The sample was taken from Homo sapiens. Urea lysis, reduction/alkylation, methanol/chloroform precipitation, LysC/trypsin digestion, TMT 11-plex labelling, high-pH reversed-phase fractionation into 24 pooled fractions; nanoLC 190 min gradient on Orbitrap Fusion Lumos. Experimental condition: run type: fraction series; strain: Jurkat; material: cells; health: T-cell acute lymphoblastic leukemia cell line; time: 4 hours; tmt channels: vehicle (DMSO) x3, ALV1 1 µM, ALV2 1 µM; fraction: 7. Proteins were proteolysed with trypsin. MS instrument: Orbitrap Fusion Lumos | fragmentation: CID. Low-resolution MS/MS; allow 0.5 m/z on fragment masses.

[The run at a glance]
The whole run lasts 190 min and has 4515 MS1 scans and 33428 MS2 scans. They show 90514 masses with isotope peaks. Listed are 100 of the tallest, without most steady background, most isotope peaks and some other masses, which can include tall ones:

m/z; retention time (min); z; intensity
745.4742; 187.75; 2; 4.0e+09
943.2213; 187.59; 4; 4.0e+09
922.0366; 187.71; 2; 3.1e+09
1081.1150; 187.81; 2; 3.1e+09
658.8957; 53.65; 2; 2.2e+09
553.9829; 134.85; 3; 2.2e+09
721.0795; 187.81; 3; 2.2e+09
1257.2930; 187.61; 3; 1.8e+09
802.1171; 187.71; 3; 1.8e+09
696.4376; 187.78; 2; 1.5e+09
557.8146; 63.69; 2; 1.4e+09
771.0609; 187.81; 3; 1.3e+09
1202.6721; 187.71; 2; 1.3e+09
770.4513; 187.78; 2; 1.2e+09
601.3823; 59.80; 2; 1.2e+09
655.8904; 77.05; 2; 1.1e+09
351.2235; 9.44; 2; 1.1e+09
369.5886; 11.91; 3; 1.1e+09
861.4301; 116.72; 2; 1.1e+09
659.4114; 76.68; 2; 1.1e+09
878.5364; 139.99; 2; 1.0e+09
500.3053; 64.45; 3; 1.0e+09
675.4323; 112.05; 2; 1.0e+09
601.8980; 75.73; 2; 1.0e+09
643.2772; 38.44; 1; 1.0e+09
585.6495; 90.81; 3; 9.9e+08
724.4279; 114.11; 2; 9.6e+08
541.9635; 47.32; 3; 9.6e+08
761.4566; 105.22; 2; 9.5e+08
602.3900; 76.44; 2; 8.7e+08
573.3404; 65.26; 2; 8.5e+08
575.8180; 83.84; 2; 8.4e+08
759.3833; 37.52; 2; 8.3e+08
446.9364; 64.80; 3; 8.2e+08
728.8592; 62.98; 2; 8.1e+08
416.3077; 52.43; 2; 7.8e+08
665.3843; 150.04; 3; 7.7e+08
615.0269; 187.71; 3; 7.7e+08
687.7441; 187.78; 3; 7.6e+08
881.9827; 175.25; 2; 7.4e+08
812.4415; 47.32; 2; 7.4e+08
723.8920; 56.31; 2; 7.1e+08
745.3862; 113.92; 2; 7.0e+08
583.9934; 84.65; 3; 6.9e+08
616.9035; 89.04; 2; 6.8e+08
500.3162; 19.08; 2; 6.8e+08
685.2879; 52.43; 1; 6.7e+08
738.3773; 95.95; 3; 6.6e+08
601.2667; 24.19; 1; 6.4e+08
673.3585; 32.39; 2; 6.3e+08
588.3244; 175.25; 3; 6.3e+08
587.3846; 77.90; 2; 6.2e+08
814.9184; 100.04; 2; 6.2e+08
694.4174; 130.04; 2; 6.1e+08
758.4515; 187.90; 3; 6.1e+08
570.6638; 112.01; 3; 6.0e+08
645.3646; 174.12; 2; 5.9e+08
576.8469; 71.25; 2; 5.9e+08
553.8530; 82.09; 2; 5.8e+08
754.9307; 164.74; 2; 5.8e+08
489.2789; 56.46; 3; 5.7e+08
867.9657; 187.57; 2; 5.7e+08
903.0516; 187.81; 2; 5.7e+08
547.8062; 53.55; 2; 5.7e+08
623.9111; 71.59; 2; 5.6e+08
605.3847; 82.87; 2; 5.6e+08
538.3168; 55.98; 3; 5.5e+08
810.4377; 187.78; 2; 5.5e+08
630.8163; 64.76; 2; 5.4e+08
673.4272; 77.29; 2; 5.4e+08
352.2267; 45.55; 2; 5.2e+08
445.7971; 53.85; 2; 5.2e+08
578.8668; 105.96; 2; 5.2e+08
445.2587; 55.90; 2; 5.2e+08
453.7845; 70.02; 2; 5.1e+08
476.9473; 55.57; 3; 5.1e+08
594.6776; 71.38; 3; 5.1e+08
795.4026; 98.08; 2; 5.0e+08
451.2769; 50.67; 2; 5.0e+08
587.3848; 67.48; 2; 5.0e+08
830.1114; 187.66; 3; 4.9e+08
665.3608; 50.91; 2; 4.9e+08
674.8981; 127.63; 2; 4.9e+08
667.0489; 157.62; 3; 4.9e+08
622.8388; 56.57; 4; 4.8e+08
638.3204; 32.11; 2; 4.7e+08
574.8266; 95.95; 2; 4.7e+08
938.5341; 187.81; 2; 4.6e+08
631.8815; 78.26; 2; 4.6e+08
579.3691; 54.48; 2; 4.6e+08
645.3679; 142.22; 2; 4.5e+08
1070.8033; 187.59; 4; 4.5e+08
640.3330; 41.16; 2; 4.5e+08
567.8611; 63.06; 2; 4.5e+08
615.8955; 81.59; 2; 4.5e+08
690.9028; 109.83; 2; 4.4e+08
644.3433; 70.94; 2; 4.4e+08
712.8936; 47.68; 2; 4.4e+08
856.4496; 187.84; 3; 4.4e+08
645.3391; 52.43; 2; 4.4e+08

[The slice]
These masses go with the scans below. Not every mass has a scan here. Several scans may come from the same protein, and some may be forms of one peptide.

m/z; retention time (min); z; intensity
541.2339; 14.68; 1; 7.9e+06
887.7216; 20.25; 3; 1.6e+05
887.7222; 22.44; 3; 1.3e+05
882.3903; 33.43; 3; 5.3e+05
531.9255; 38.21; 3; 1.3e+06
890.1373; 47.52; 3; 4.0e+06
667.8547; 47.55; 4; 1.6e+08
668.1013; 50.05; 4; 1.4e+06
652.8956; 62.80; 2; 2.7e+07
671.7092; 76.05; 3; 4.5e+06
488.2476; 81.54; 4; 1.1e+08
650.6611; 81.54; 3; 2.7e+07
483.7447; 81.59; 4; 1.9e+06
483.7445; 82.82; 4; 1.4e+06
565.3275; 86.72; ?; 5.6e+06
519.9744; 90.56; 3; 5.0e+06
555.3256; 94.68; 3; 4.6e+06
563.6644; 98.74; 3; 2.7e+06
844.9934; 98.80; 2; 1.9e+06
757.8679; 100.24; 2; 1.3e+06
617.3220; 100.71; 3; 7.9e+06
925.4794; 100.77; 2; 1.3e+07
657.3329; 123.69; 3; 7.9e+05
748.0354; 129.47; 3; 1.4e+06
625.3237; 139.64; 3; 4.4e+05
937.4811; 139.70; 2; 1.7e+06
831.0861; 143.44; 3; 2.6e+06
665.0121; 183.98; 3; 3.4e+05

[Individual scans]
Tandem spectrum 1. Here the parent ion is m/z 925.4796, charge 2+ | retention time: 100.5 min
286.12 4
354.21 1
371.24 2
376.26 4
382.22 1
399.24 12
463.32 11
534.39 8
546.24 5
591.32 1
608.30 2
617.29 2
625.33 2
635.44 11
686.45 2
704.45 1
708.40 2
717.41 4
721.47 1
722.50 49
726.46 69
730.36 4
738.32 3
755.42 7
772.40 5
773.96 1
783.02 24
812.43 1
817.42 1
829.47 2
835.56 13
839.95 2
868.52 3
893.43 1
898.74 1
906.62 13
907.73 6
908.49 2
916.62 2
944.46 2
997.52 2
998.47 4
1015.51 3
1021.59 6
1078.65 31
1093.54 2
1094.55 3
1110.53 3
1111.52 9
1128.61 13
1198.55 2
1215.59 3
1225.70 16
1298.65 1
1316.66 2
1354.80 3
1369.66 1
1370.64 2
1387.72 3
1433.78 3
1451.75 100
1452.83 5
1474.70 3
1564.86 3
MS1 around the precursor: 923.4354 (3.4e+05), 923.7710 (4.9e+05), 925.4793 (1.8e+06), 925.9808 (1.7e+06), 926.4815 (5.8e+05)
ID: NGNLPEFGDAISTASK(+229.16)
Estimated confidence: almost certain, 99%
Could also be: -
Ion assignments: 286.12 -> b3+; 371.24 -> a4+; 376.26 -> y1+; 382.22 -> b4-NH3+; 399.24 -> b4+; 463.32 -> y2+; 534.39 -> y3+; 608.30 -> b6-NH3+; 625.33 -> b6+; 635.44 -> y4+; 717.41 -> y12-H2O++; 722.50 -> y5+; 726.46 -> y12++; 755.42 -> b7-NH3+; 772.40 -> b7+; 783.02 -> y13++; 812.43 -> b8-NH3+; 829.47 -> b8+; 835.56 -> y6+; 868.52 -> y15++; 906.62 -> y7+; 907.73 -> y7+ isotope; 944.46 -> b9+; 997.52 -> b10-H2O+; 998.47 -> b10-NH3+; 1015.51 -> b10+; 1021.59 -> y8+; 1078.65 -> y9+; 1110.53 -> b11-H2O+; 1111.52 -> b11-NH3+; 1128.61 -> b11+; 1215.59 -> b12+; 1225.70 -> y10+; 1298.65 -> b13-H2O+; 1316.66 -> b13+; 1354.80 -> y11+; 1369.66 -> b14-H2O+; 1370.64 -> b14-NH3+; 1387.72 -> b14+; 1433.78 -> y12-H2O+; 1451.75 -> y12+; 1452.83 -> y12+ isotope; 1474.70 -> b15+; 1564.86 -> y13+

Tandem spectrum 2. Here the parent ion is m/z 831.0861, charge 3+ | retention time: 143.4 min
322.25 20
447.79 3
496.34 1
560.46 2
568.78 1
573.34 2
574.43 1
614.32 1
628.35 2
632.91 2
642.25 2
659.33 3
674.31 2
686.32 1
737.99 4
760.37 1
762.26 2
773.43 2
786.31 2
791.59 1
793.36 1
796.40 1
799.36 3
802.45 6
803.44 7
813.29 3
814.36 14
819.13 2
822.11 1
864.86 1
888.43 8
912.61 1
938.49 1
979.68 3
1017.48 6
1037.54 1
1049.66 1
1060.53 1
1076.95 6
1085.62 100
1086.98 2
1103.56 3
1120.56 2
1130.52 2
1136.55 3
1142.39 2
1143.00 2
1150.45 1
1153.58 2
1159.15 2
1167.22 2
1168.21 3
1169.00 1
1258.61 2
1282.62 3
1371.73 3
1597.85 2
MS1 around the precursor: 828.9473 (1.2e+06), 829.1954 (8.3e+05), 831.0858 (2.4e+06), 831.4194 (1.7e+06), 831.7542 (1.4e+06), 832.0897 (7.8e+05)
ID: (+229.16)-NSENVDELQLPEGFRPDFR
Estimated confidence: almost certain, 99%
Could also be: -
Ion assignments: 322.25 -> y2+; 447.79 -> y7++; 674.31 -> b4+; 737.99 -> y12++; 773.43 -> b5+; 799.36 -> b12++; 802.45 -> y13++; 819.13 -> b13-H2O++; 888.43 -> b6+; 979.68 -> b15++; 1017.48 -> b7+; 1085.62 -> b17++; 1103.56 -> y9-NH3+; 1120.56 -> y9+; 1159.15 -> b18++; 1258.61 -> b9+; 1371.73 -> b10+; 1597.85 -> b12+

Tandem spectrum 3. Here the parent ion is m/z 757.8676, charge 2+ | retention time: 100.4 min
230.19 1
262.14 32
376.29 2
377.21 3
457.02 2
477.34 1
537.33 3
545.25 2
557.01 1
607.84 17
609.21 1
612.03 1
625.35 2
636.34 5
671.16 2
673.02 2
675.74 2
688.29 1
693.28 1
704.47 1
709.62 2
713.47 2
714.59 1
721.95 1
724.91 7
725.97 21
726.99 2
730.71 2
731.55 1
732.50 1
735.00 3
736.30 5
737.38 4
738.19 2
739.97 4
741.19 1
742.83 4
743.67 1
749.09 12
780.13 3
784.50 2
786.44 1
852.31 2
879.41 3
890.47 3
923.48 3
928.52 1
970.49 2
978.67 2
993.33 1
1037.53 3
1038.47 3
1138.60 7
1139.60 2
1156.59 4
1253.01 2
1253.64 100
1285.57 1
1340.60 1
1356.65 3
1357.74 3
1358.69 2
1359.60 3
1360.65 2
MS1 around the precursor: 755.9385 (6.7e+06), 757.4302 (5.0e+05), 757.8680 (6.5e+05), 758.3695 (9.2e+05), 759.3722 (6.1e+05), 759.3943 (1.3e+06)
ID: (+229.16)-FC(+57.02)VTWN(+0.98)TNSR
Estimated confidence: more likely than not, 80%
Could also be: (+229.16)-FC(+57.02)VTWNTN(+0.98)SR [less likely, 15%]
The peaks do not settle the modification site.
Ion assignments (best match): 262.14 -> y2+; 376.29 -> y3+; 377.21 -> b1+; 537.33 -> b2+; 636.34 -> b3+; 737.38 -> b4+; 738.19 -> b4+ isotope; 749.09 -> p-H2O++; 879.41 -> y7+; 923.48 -> b5+; 1038.47 -> b6+; 1138.60 -> y9+; 1253.64 -> b8+; 1340.60 -> b9+

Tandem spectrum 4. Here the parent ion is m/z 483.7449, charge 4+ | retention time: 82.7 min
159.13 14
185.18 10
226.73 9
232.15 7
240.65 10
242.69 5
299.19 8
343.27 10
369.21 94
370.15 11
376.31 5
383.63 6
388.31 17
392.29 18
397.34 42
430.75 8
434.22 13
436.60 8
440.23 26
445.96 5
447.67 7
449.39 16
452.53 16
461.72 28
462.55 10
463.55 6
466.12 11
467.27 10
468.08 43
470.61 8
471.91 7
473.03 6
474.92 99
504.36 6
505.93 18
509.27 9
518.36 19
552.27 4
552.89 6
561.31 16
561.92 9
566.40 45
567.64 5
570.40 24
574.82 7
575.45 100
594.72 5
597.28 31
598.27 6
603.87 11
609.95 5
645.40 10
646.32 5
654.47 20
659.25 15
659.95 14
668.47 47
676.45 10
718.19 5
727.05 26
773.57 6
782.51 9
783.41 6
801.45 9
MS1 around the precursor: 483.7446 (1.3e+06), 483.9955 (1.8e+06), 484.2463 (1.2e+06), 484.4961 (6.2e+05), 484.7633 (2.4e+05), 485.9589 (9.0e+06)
ID: (+229.16)-LHTD(-18.01)DELNWLDHGR
Estimated confidence: less likely, 35%
Could also be: (+229.16)-LHTDD(-18.01)ELNWLDHGR [less likely, 30%]; (+229.16)-LHT(-18.01)DDELNWLDHGR [less likely, 20%]
The peaks do not settle the modification site.
Ion assignments (best match): 159.13 -> immonium W; 185.18 -> y3++; 232.15 -> y2+; 240.65 -> b2++; 242.69 -> y4++; 299.19 -> y5++; 343.27 -> b1+; 369.21 -> y3+; 370.15 -> y3+ isotope; 392.29 -> y6++; 397.34 -> b5++; 449.39 -> y7++; 461.72 -> b6++; 466.12 -> y4-H2O+; 505.93 -> y8++; 509.27 -> b7-H2O++; 518.36 -> b7++; 566.40 -> b8-H2O++; 570.40 -> y9++; 575.45 -> b8++; 597.28 -> y5+; 598.27 -> y5+ isotope; 668.47 -> b9++; 676.45 -> y11++; 727.05 -> y12++; 782.51 -> b11++

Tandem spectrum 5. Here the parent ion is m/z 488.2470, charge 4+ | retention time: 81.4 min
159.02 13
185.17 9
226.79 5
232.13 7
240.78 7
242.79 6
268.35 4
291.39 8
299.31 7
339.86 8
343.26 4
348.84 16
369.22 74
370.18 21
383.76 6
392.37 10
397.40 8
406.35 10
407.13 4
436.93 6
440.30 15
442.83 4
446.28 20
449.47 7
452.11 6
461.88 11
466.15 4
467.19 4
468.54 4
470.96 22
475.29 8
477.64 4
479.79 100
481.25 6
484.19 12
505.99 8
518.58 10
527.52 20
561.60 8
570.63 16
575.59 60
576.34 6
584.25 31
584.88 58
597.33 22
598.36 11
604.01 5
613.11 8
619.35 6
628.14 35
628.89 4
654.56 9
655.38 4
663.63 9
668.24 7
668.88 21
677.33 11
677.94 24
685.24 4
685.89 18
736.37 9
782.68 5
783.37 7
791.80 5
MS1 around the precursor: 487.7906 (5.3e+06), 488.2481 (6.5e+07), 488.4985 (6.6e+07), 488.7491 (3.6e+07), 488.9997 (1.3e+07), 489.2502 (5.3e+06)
ID: (+229.16)-LHTDDELNWLDHGR
Estimated confidence: almost certain, 99%
Could also be: -
Ion assignments: 159.02 -> immonium W; 185.17 -> y3++; 232.13 -> y2+; 291.39 -> b3++; 343.26 -> b1+; 348.84 -> b4++; 369.22 -> y3+; 370.18 -> y3+ isotope; 392.37 -> y6++; 406.35 -> b5++; 449.47 -> y7++; 467.19 -> y4-NH3+; 470.96 -> b6++; 484.19 -> y4+; 505.99 -> y8++; 527.52 -> b7++; 570.63 -> y9++; 575.59 -> b8-H2O++; 584.25 -> b8++; 597.33 -> y5+; 598.36 -> y5+ isotope; 628.14 -> y10++; 677.33 -> b9++; 783.37 -> y6+

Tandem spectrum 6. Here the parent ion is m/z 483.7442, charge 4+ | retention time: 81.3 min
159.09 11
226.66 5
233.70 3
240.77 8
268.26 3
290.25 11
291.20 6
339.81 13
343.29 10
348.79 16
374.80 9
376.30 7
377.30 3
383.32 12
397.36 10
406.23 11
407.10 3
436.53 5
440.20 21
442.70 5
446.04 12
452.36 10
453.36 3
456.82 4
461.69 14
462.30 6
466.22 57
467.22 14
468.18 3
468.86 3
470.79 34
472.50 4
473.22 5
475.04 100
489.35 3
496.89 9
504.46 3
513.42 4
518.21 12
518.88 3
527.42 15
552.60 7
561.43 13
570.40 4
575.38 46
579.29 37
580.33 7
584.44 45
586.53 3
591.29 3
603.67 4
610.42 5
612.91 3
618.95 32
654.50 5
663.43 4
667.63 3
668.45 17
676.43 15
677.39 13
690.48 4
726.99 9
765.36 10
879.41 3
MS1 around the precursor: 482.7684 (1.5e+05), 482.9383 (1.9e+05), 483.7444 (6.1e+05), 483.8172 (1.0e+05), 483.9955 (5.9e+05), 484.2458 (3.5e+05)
Against scan 5, this peptide measures about 18.01 Da lighter. Recurring here: that scan's b1+, b4++, b5++, b6++, b7++ and b8++. Moved by the same mass, divided by the ion's charge: scan 5's y4+ to 466.22, y5+ to 579.29, y6+ to 765.36, y6++ to 383.32, y7++ to 440.20.
ID: (+229.16)-LHTDDELNWLD(-18.01)HGR
Estimated confidence: highly likely, 85%
Could also be: -
Ion assignments: 159.09 -> immonium W; 290.25 -> y5++; 343.29 -> b1+; 348.79 -> b4++; 374.80 -> y9+++; 383.32 -> y6++; 406.23 -> b5++; 440.20 -> y7++; 452.36 -> a2+; 462.30 -> b2-H2O+; 466.22 -> y4+; 467.22 -> y4+ isotope; 470.79 -> b6++; 496.89 -> y8++; 518.21 -> b7-H2O++; 527.42 -> b7++; 561.43 -> y9++; 575.38 -> b8-H2O++; 579.29 -> y5+; 580.33 -> y5+ isotope; 584.44 -> b8++; 618.95 -> y10++; 668.45 -> b9-H2O++ or a4+; 676.43 -> y11++; 726.99 -> y12++; 765.36 -> y6+

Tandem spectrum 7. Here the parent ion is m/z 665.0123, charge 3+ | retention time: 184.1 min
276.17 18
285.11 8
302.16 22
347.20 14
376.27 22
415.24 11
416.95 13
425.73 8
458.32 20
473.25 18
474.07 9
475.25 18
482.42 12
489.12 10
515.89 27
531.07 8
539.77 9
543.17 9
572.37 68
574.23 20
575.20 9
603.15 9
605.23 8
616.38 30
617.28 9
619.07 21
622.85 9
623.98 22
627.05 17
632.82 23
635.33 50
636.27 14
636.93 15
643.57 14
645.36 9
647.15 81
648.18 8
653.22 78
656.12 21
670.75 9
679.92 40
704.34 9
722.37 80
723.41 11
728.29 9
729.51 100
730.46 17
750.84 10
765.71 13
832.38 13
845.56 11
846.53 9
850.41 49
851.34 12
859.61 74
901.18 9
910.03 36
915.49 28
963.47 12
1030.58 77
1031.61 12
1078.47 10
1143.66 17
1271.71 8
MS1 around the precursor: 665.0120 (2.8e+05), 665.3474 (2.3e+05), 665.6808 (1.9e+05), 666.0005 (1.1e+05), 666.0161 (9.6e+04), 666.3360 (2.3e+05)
ID: (+229.16)-IC(+57.02)IIWDLQSC(+57.02)QATR
Estimated confidence: almost certain, 99%
Could also be: -
Ion assignments: 276.17 -> y2+; 347.20 -> y3+; 425.73 -> y7++; 458.32 -> y4-NH3+ or b5++; 475.25 -> y4+; 482.42 -> y8++; 539.77 -> y9++; 572.37 -> b7++; 616.38 -> b3+; 623.98 -> y10-H2O++; 632.82 -> y10++; 635.33 -> y5+; 636.27 -> y5+ isotope; 679.92 -> b9++; 704.34 -> y6-H2O+; 722.37 -> y6+; 723.41 -> y6+ isotope; 729.51 -> b4+; 730.46 -> b4+ isotope; 832.38 -> y7-H2O+; 850.41 -> y7+; 851.34 -> y7+ isotope; 859.61 -> b12++; 901.18 -> b13-H2O++; 910.03 -> b13++; 915.49 -> b5+; 963.47 -> y8+; 1030.58 -> b6+; 1031.61 -> b6+ isotope; 1078.47 -> y9+; 1143.66 -> b7+; 1271.71 -> b8+

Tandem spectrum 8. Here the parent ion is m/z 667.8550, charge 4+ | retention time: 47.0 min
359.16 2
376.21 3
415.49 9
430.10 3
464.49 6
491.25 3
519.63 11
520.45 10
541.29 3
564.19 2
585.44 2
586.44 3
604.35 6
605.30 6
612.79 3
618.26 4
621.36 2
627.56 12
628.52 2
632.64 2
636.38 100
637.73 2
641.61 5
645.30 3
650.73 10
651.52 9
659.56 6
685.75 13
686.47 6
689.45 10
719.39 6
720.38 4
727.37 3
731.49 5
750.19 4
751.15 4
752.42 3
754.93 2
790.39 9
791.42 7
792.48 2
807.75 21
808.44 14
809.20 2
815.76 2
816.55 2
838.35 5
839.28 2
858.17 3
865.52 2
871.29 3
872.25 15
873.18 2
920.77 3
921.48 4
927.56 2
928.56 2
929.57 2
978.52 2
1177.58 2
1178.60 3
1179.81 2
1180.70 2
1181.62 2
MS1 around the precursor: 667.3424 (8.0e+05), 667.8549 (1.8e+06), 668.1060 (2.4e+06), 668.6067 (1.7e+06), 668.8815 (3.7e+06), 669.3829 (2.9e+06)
ID: (+229.16)-K(+229.16)LEPLSQDEDQHADLTQSR
Estimated confidence: almost certain, 99%
Could also be: -
Ion assignments: 415.49 -> b3++; 491.25 -> y4+; 604.35 -> y5+; 650.73 -> y11++ or b13+++; 685.75 -> b8++; 719.39 -> y6+; 750.19 -> b9++; 790.39 -> y7+; 807.75 -> b10++; 872.25 -> y15++

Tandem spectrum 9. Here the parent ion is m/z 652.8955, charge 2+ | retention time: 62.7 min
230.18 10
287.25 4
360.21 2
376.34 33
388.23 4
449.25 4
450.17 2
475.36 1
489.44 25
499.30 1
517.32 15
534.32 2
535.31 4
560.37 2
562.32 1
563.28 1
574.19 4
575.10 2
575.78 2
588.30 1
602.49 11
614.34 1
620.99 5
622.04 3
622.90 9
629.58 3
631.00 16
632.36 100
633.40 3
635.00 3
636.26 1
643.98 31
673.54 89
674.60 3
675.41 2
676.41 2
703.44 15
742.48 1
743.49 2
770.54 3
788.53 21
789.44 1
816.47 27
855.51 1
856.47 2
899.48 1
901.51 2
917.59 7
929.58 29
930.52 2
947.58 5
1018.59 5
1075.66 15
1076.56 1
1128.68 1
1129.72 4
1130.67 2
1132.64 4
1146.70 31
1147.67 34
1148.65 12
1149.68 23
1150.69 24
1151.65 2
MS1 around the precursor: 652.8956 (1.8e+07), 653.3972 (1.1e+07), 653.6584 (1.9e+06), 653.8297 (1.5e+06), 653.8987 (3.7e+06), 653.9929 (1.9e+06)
ID: (+229.16)-GTEDALLK(+229.16)
Estimated confidence: almost certain, 99%
Could also be: -
Ion assignments: 287.25 -> b1+; 360.21 -> a2+; 376.34 -> y1+; 388.23 -> b2+; 489.44 -> y2+; 517.32 -> b3+; 602.49 -> y3+; 632.36 -> b4+; 633.40 -> b4+ isotope; 643.98 -> p-H2O++; 673.54 -> y4+; 674.60 -> y4+ isotope; 703.44 -> b5+; 770.54 -> y5-H2O+; 788.53 -> y5+; 789.44 -> y5+ isotope; 816.47 -> b6+; 901.51 -> a7+; 917.59 -> y6+; 929.58 -> b7+; 930.52 -> b7+ isotope; 1018.59 -> y7+

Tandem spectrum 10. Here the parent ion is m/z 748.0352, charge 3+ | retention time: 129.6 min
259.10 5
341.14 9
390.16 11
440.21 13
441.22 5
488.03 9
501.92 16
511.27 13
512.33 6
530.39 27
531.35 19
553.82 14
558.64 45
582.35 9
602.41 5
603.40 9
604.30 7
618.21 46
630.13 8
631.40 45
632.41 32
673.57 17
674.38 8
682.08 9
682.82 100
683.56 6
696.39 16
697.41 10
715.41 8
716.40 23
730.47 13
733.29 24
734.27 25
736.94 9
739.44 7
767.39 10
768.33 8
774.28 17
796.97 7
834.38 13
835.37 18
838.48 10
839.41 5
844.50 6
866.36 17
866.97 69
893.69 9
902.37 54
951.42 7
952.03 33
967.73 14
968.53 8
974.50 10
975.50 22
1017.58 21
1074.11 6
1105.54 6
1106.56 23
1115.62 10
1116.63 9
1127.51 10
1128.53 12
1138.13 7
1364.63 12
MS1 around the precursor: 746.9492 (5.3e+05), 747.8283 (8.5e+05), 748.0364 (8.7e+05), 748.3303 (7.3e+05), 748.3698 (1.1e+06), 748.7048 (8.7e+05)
ID: (+229.16)-MVAAATNNLC(+57.02)EAANAAVQGH
Estimated confidence: highly likely, 90%
Could also be: -
Ion assignments: 341.14 -> y3+; 440.21 -> y4+; 441.22 -> y4+ isotope; 501.92 -> b8++; 511.27 -> y5+; 512.33 -> y5+ isotope; 558.64 -> b9++; 582.35 -> y6+; 602.41 -> b4+; 673.57 -> b5+; 674.38 -> b5+ isotope; 696.39 -> y7+; 767.39 -> y8+; 774.28 -> b6+ or b13++; 838.48 -> y9+; 839.41 -> y9+ isotope; 866.36 -> b15++; 902.37 -> b16++; 951.42 -> b17++; 974.50 -> a8+; 1115.62 -> b9+; 1116.63 -> b9+ isotope; 1127.51 -> y11+

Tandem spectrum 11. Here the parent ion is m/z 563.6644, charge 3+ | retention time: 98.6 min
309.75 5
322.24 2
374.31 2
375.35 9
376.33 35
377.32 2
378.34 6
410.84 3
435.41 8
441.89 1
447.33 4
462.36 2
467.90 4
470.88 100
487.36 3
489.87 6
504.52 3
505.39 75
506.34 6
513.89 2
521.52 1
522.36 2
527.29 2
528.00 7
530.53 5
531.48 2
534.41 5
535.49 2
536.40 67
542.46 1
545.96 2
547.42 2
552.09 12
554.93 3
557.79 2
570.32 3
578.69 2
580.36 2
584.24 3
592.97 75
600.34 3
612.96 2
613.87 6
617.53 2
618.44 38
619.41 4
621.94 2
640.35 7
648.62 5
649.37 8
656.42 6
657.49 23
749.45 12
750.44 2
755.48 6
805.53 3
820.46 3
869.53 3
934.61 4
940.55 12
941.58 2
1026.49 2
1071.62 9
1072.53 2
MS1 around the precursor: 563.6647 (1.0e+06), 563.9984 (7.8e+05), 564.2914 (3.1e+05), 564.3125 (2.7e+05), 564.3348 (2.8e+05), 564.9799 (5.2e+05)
ID: (+229.16)-AVQQVNAMIEK(+229.16)
Estimated confidence: almost certain, 99%
Could also be: -
Ion assignments: 309.75 -> y3++; 375.35 -> y4++; 376.33 -> y1+; 377.32 -> y1+ isotope; 378.34 -> b5++; 410.84 -> y5++; 435.41 -> b6++; 467.90 -> y6++; 470.88 -> b7++; 487.36 -> y2-H2O+; 505.39 -> y2+; 506.34 -> y2+ isotope; 536.40 -> b8++; 592.97 -> b9++; 618.44 -> y3+; 619.41 -> y3+ isotope; 656.42 -> b4+; 657.49 -> b10++; 749.45 -> y4+; 750.44 -> y4+ isotope; 755.48 -> b5+; 820.46 -> y5+; 869.53 -> b6+; 934.61 -> y6+; 940.55 -> b7+; 941.58 -> b7+ isotope; 1071.62 -> b8+; 1072.53 -> b8+ isotope

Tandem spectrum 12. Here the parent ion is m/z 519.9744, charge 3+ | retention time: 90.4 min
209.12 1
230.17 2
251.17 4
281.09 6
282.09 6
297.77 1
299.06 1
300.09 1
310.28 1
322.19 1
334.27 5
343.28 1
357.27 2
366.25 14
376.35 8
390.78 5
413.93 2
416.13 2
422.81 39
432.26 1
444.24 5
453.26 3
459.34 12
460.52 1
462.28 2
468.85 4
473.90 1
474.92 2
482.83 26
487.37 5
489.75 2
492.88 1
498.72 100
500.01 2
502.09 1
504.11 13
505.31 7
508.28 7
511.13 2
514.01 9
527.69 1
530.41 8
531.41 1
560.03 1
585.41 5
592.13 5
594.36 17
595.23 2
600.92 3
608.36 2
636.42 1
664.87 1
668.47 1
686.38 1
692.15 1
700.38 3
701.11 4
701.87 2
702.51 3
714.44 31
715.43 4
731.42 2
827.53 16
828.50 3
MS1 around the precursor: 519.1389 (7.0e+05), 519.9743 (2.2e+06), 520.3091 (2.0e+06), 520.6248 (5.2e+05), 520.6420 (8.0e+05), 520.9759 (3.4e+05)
ID: (+229.16)-LLEEIHAM(+15.99)K(+229.16)
Estimated confidence: almost certain, 99%
Could also be: -
Ion assignments: 366.25 -> y4++; 376.35 -> y1+; 422.81 -> y5++; 482.83 -> b6++; 487.37 -> y6++; 514.01 -> p-H2O+++; 585.41 -> b3+; 594.36 -> y3+; 595.23 -> y3+ isotope; 714.44 -> b4+; 715.43 -> b4+ isotope; 827.53 -> b5+; 828.50 -> b5+ isotope

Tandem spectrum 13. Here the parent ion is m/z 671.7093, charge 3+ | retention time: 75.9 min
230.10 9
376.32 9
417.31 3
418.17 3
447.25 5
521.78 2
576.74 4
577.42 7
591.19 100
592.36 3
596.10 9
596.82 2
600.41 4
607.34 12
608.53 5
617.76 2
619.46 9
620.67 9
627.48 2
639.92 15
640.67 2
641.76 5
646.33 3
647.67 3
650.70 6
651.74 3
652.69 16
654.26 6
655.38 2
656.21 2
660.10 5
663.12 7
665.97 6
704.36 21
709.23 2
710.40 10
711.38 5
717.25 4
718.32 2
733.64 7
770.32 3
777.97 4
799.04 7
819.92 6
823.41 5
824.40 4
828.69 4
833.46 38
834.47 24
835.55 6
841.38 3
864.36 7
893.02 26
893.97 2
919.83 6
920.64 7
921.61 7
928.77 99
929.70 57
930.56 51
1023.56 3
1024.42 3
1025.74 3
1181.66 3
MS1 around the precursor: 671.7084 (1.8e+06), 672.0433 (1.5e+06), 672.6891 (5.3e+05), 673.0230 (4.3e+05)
ID: (+229.16)-GMYELK(+229.16)PEC(+57.02)AK(+229.16)
Estimated confidence: almost certain, 99%
Could also be: -
Ion assignments: 376.32 -> y1+; 417.31 -> y5++; 418.17 -> b2+; 447.25 -> y2+; 591.19 -> b6++; 596.10 -> y6++; 607.34 -> y3+; 608.53 -> y3+ isotope; 652.69 -> y7++; 704.36 -> b8++; 710.40 -> b4+; 711.38 -> b4+ isotope; 823.41 -> b5+; 833.46 -> y5+; 834.47 -> y5+ isotope

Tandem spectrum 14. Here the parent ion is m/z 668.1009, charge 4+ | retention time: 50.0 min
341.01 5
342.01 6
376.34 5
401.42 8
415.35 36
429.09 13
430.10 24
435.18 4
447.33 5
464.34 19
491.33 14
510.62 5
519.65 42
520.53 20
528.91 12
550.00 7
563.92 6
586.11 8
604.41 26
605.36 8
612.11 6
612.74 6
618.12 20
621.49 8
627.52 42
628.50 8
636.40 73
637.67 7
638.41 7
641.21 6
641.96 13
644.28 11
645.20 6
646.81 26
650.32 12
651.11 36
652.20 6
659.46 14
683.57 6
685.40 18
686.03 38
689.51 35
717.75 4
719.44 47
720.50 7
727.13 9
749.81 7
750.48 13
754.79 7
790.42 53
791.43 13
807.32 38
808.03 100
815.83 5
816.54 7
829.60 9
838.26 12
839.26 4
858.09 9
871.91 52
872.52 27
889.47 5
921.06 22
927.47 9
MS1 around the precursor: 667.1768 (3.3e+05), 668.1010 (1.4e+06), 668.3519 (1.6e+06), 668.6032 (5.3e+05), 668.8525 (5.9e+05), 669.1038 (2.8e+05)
Compared with scan 8, the neutral mass is about 0.98 Da heavier. The peaks in common include that scan's b3++, b8++, b9++, b10++, y4+, y5+, y6+ and y7+.
ID: (+229.16)-K(+229.16)LEPLSQ(+0.98)DEDQHADLTQSR
Estimated confidence: about even, 55%
Could also be: (+229.16)-K(+229.16)LEPLSQDEDQ(+0.98)HADLTQSR [about even, 40%]
The peaks do not settle the modification site.
Ion assignments (best match): 415.35 -> b3++; 491.33 -> y4+; 586.11 -> y10++; 604.41 -> y5+; 605.36 -> y5+ isotope; 627.52 -> b12+++; 650.32 -> y11++; 686.03 -> b8++; 719.44 -> y6+; 720.50 -> y6+ isotope; 750.48 -> b9++; 790.42 -> y7+; 791.43 -> y7+ isotope; 808.03 -> b10++; 815.83 -> y14++; 829.60 -> b3+; 871.91 -> b11++; 921.06 -> y16++; 927.47 -> y8+

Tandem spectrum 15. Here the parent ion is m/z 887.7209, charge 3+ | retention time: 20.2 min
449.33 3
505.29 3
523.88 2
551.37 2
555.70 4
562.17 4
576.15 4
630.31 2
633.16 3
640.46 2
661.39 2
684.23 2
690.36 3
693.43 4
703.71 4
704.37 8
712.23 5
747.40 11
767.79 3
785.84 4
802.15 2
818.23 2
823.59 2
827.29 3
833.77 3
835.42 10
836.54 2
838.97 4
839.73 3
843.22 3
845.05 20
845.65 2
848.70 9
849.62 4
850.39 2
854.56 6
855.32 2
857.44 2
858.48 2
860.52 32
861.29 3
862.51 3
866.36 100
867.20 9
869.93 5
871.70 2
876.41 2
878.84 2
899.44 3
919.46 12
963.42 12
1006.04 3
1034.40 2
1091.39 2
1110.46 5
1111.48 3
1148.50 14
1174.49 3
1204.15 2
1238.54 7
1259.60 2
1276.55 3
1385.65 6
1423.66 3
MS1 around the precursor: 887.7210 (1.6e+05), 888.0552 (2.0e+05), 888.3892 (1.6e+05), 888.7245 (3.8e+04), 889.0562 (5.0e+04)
ID: (+229.16)-M(+15.99)QAQMQM(+31.99)QMQGGDGDGGALGHHV
Estimated confidence: about even, 50%
Could also be: (+229.16)-M(+15.99)QAQMQMQM(+31.99)QGGDGDGGALGHHV [less likely, 30%]
The peaks do not settle the modification site.
Ion assignments (best match): 449.33 -> y4+; 505.29 -> b2+; 690.36 -> y7+; 747.40 -> y8+; 785.84 -> b11++; 835.42 -> b5+; 836.54 -> b5+ isotope; 848.70 -> b22+++; 862.51 -> y9+; 919.46 -> y10+; 963.42 -> b6+; 1148.50 -> y13+; 1204.15 -> b21++; 1276.55 -> y14+; 1385.65 -> b9+

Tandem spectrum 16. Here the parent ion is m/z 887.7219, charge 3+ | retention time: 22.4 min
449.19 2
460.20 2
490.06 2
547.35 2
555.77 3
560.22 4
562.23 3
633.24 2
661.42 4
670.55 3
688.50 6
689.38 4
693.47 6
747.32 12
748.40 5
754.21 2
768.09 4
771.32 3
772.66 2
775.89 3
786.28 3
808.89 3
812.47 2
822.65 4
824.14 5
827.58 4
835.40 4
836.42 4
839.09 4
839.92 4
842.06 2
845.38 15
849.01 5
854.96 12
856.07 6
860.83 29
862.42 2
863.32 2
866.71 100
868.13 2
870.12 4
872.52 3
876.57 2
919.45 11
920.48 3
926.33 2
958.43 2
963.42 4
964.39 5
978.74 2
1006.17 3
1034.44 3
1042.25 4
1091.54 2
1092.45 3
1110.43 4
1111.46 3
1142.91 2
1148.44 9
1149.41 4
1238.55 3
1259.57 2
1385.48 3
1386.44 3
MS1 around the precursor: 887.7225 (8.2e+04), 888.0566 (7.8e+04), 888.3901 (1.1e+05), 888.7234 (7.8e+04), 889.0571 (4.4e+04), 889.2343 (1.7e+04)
ID: (+229.16)-MQAQM(+31.99)QMQM(+15.99)QGGDGDGGALGHHV
Estimated confidence: more likely than not, 70%
Could also be: (+229.16)-MQAQMQM(+31.99)QM(+15.99)QGGDGDGGALGHHV [less likely, 15%]
The peaks do not settle the modification site.
Ion assignments (best match): 449.19 -> y4+; 560.22 -> b3+; 562.23 -> y5+; 747.32 -> y8+; 748.40 -> y8+ isotope; 845.38 -> y9-NH3+; 862.42 -> y9+; 919.45 -> y10+; 920.48 -> y10+ isotope; 1034.44 -> y11+; 1092.45 -> b7-H2O+; 1110.43 -> b7+; 1111.46 -> b7+ isotope; 1148.44 -> y13+; 1149.41 -> y13+ isotope; 1238.55 -> b8+; 1385.48 -> b9+; 1386.44 -> b9+ isotope

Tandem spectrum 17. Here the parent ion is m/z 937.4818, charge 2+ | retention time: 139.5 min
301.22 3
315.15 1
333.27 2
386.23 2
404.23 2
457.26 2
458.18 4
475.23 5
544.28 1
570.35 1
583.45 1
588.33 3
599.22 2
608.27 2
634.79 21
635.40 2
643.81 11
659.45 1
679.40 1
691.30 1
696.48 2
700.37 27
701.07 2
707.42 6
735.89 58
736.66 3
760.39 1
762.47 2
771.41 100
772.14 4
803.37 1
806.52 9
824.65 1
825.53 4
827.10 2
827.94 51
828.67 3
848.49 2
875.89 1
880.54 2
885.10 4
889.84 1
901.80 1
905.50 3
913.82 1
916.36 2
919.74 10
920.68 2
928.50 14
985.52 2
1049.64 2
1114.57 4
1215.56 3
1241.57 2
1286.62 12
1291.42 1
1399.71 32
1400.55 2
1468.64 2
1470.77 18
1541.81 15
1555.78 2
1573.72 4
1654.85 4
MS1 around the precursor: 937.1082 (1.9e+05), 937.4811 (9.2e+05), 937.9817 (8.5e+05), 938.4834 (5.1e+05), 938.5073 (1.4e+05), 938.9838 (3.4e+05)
ID: (+229.16)-APGQLEC(+57.02)ETAIAALNS
Estimated confidence: almost certain, 99%
Could also be: -
Ion assignments: 301.22 -> b1+; 404.23 -> y4+; 457.26 -> y5-H2O+; 458.18 -> y5-NH3+; 475.23 -> y5+; 588.33 -> y6+; 679.40 -> b5-NH3+; 825.53 -> b6+; 928.50 -> p-H2O++; 985.52 -> b7+; 1114.57 -> b8+; 1215.56 -> b9+; 1286.62 -> b10+; 1399.71 -> b11+; 1400.55 -> b11+ isotope; 1470.77 -> b12+; 1541.81 -> b13+; 1573.72 -> y15+; 1654.85 -> b14+

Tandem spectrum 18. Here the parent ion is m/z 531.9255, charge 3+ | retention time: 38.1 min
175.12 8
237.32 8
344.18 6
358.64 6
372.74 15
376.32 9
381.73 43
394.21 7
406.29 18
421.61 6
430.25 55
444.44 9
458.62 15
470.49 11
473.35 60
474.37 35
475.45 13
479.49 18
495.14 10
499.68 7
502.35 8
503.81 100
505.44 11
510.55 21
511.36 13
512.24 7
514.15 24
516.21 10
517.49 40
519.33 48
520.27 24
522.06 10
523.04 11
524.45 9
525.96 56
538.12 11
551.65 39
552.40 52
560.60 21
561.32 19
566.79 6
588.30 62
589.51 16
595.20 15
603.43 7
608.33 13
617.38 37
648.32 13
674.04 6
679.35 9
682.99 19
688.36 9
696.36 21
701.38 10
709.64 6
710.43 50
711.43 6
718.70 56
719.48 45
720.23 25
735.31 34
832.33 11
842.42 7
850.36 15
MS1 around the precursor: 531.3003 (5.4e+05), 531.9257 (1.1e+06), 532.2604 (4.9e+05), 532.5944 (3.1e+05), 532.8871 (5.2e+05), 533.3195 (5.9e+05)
ID: (+229.16)-WGDRDSEGTWR
Estimated confidence: almost certain, 99%
Could also be: -
Ion assignments: 175.12 -> y1+; 344.18 -> y2-NH3+; 372.74 -> b4++; 430.25 -> b5++; 473.35 -> b2+; 502.35 -> y4-NH3+; 503.81 -> y8++; 519.33 -> y4+; 525.96 -> p-H2O+++; 561.32 -> y9++; 566.79 -> b8++; 588.30 -> b3+; 608.33 -> b9-H2O++; 617.38 -> b9++; 648.32 -> y5+; 701.38 -> b10-H2O++; 710.43 -> b10++; 735.31 -> y6+; 842.42 -> b5-NH3+; 850.36 -> y7+

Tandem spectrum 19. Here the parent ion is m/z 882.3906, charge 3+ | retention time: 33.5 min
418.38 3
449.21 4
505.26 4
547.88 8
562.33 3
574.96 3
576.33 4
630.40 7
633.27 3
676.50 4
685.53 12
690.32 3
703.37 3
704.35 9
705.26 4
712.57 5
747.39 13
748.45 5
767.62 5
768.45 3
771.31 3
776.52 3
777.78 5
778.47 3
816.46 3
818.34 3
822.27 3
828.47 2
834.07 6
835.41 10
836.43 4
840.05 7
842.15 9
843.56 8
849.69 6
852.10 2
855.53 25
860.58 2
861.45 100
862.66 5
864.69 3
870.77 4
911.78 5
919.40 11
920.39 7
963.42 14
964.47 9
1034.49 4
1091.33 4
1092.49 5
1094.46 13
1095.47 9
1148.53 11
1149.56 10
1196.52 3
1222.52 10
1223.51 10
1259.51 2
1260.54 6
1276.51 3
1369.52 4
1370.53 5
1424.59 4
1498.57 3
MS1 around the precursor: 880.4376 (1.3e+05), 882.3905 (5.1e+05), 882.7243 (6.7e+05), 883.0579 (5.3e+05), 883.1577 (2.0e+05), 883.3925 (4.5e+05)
ID: (+229.16)-M(+15.99)QAQMQMQM(+15.99)QGGDGDGGALGHHV
Estimated confidence: highly likely, 95%
Could also be: -
Ion assignments: 449.21 -> y4+; 505.26 -> b2+; 562.33 -> y5+; 574.96 -> y13++; 576.33 -> b3+; 633.27 -> y6+; 685.53 -> b9++; 690.32 -> y7+; 704.35 -> b4+; 705.26 -> b4+ isotope; 747.39 -> y8+; 748.45 -> y8+ isotope; 776.52 -> y16++; 777.78 -> b11++; 818.34 -> b5-NH3+; 835.41 -> b5+; 836.43 -> b5+ isotope; 842.15 -> y17++; 843.56 -> b22+++; 919.40 -> y10+; 920.39 -> y10+ isotope; 963.42 -> b6+; 964.47 -> b6+ isotope; 1034.49 -> y11+; 1094.46 -> b7+; 1095.47 -> b7+ isotope; 1148.53 -> y13+; 1222.52 -> b8+; 1259.51 -> y14-NH3+; 1276.51 -> y14+; 1369.52 -> b9+

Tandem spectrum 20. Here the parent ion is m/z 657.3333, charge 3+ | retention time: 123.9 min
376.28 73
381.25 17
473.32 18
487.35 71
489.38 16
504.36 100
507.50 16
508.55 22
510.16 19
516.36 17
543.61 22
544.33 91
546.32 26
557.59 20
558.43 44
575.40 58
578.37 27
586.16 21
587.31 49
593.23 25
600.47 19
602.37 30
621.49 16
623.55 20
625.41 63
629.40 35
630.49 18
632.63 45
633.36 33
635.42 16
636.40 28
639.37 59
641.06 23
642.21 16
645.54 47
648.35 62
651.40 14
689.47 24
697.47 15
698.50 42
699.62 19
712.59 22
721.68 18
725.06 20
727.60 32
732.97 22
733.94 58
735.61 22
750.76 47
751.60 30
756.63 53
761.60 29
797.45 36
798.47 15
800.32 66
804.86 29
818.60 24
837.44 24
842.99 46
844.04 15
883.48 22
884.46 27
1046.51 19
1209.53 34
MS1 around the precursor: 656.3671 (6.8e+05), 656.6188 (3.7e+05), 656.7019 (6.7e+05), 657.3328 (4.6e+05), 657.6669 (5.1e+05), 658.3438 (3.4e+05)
ID: EINNPESVYYWAQK(+229.16)
Estimated confidence: almost certain, 99%
Could also be: -
Ion assignments: 376.28 -> y1+; 381.25 -> y4++; 504.36 -> y2+; 544.33 -> y6++; 575.40 -> y3+; 651.40 -> p-H2O+++; 689.47 -> b11-H2O++; 697.47 -> b6+; 698.50 -> b11++; 725.06 -> b12-H2O++; 733.94 -> b12++; 750.76 -> y10++; 761.60 -> y4+; 883.48 -> b8+; 1046.51 -> b9+; 1209.53 -> b10+

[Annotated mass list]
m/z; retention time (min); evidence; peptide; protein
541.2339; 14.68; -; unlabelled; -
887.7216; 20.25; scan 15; (+229.16)-M(+15.99)QAQMQM(+31.99)QMQGGDGDGGALGHHV (only a guess); SEPTIN2, if the peptide is right
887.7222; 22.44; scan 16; (+229.16)-MQAQM(+31.99)QMQM(+15.99)QGGDGDGGALGHHV (site uncertain); SEPTIN2
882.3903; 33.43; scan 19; (+229.16)-M(+15.99)QAQMQMQM(+15.99)QGGDGDGGALGHHV; SEPTIN2
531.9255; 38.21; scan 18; (+229.16)-WGDRDSEGTWR; EIF3A
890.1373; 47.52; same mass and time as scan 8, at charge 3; (+229.16)-K(+229.16)LEPLSQDEDQHADLTQSR; DHPS
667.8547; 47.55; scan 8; (+229.16)-K(+229.16)LEPLSQDEDQHADLTQSR; DHPS
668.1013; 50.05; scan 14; (+229.16)-K(+229.16)LEPLSQ(+0.98)DEDQHADLTQSR (site uncertain); DHPS
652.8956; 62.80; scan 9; (+229.16)-GTEDALLK(+229.16); SRFBP1
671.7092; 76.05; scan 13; (+229.16)-GMYELK(+229.16)PEC(+57.02)AK(+229.16); UBR2
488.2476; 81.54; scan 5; (+229.16)-LHTDDELNWLDHGR; TLN1
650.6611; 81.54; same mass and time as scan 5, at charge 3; (+229.16)-LHTDDELNWLDHGR; TLN1
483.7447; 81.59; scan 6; (+229.16)-LHTDDELNWLD(-18.01)HGR; TLN1
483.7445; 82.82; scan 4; (+229.16)-LHTD(-18.01)DELNWLDHGR (site uncertain); TLN1
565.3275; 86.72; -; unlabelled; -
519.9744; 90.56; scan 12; (+229.16)-LLEEIHAM(+15.99)K(+229.16); SRFBP1
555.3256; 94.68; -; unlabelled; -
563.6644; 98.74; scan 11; (+229.16)-AVQQVNAMIEK(+229.16); DHPS
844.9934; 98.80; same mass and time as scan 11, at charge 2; (+229.16)-AVQQVNAMIEK(+229.16); DHPS
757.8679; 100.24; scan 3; (+229.16)-FC(+57.02)VTWN(+0.98)TNSR (site uncertain); TBL3
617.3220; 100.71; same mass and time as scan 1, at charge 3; NGNLPEFGDAISTASK(+229.16); TLN1
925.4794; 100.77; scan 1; NGNLPEFGDAISTASK(+229.16); TLN1
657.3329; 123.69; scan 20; EINNPESVYYWAQK(+229.16); DHPS
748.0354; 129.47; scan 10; (+229.16)-MVAAATNNLC(+57.02)EAANAAVQGH; TLN1
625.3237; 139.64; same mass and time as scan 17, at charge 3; (+229.16)-APGQLEC(+57.02)ETAIAALNS; TLN1
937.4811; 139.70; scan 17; (+229.16)-APGQLEC(+57.02)ETAIAALNS; TLN1
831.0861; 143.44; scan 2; (+229.16)-NSENVDELQLPEGFRPDFR; UBR2
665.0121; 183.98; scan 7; (+229.16)-IC(+57.02)IIWDLQSC(+57.02)QATR; TBL3

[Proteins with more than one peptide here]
- Scans 1, 4, 5, 6, 10 and 17: 4 peptides of Talin-1 (TLN1, Q9Y490). These scans cover residues 165-178, 1416-1431, 1655-1670 and 2399-2418 of its 2541 residues.
- Scans 2 and 13: 2 peptides of E3 ubiquitin-protein ligase UBR2 (UBR2, Q8IWV8). These scans cover residues 829-839 and 1274-1292 of its 1755 residues.
- Scans 3 and 7: 2 peptides of Transducin beta-like protein 3 (TBL3, Q12788). These scans cover residues 218-231 and 717-726 of its 808 residues.
- Scans 8, 11, 14 and 20: 3 peptides of Deoxyhypusine synthase (DHPS, P49366). These scans cover residues 62-91 and 213-226 of its 369 residues.
- Scans 9 and 12: 2 peptides of Serum response factor-binding protein 1 (SRFBP1, Q8NEF9). These scans cover residues 43-50 and 58-66 of its 429 residues.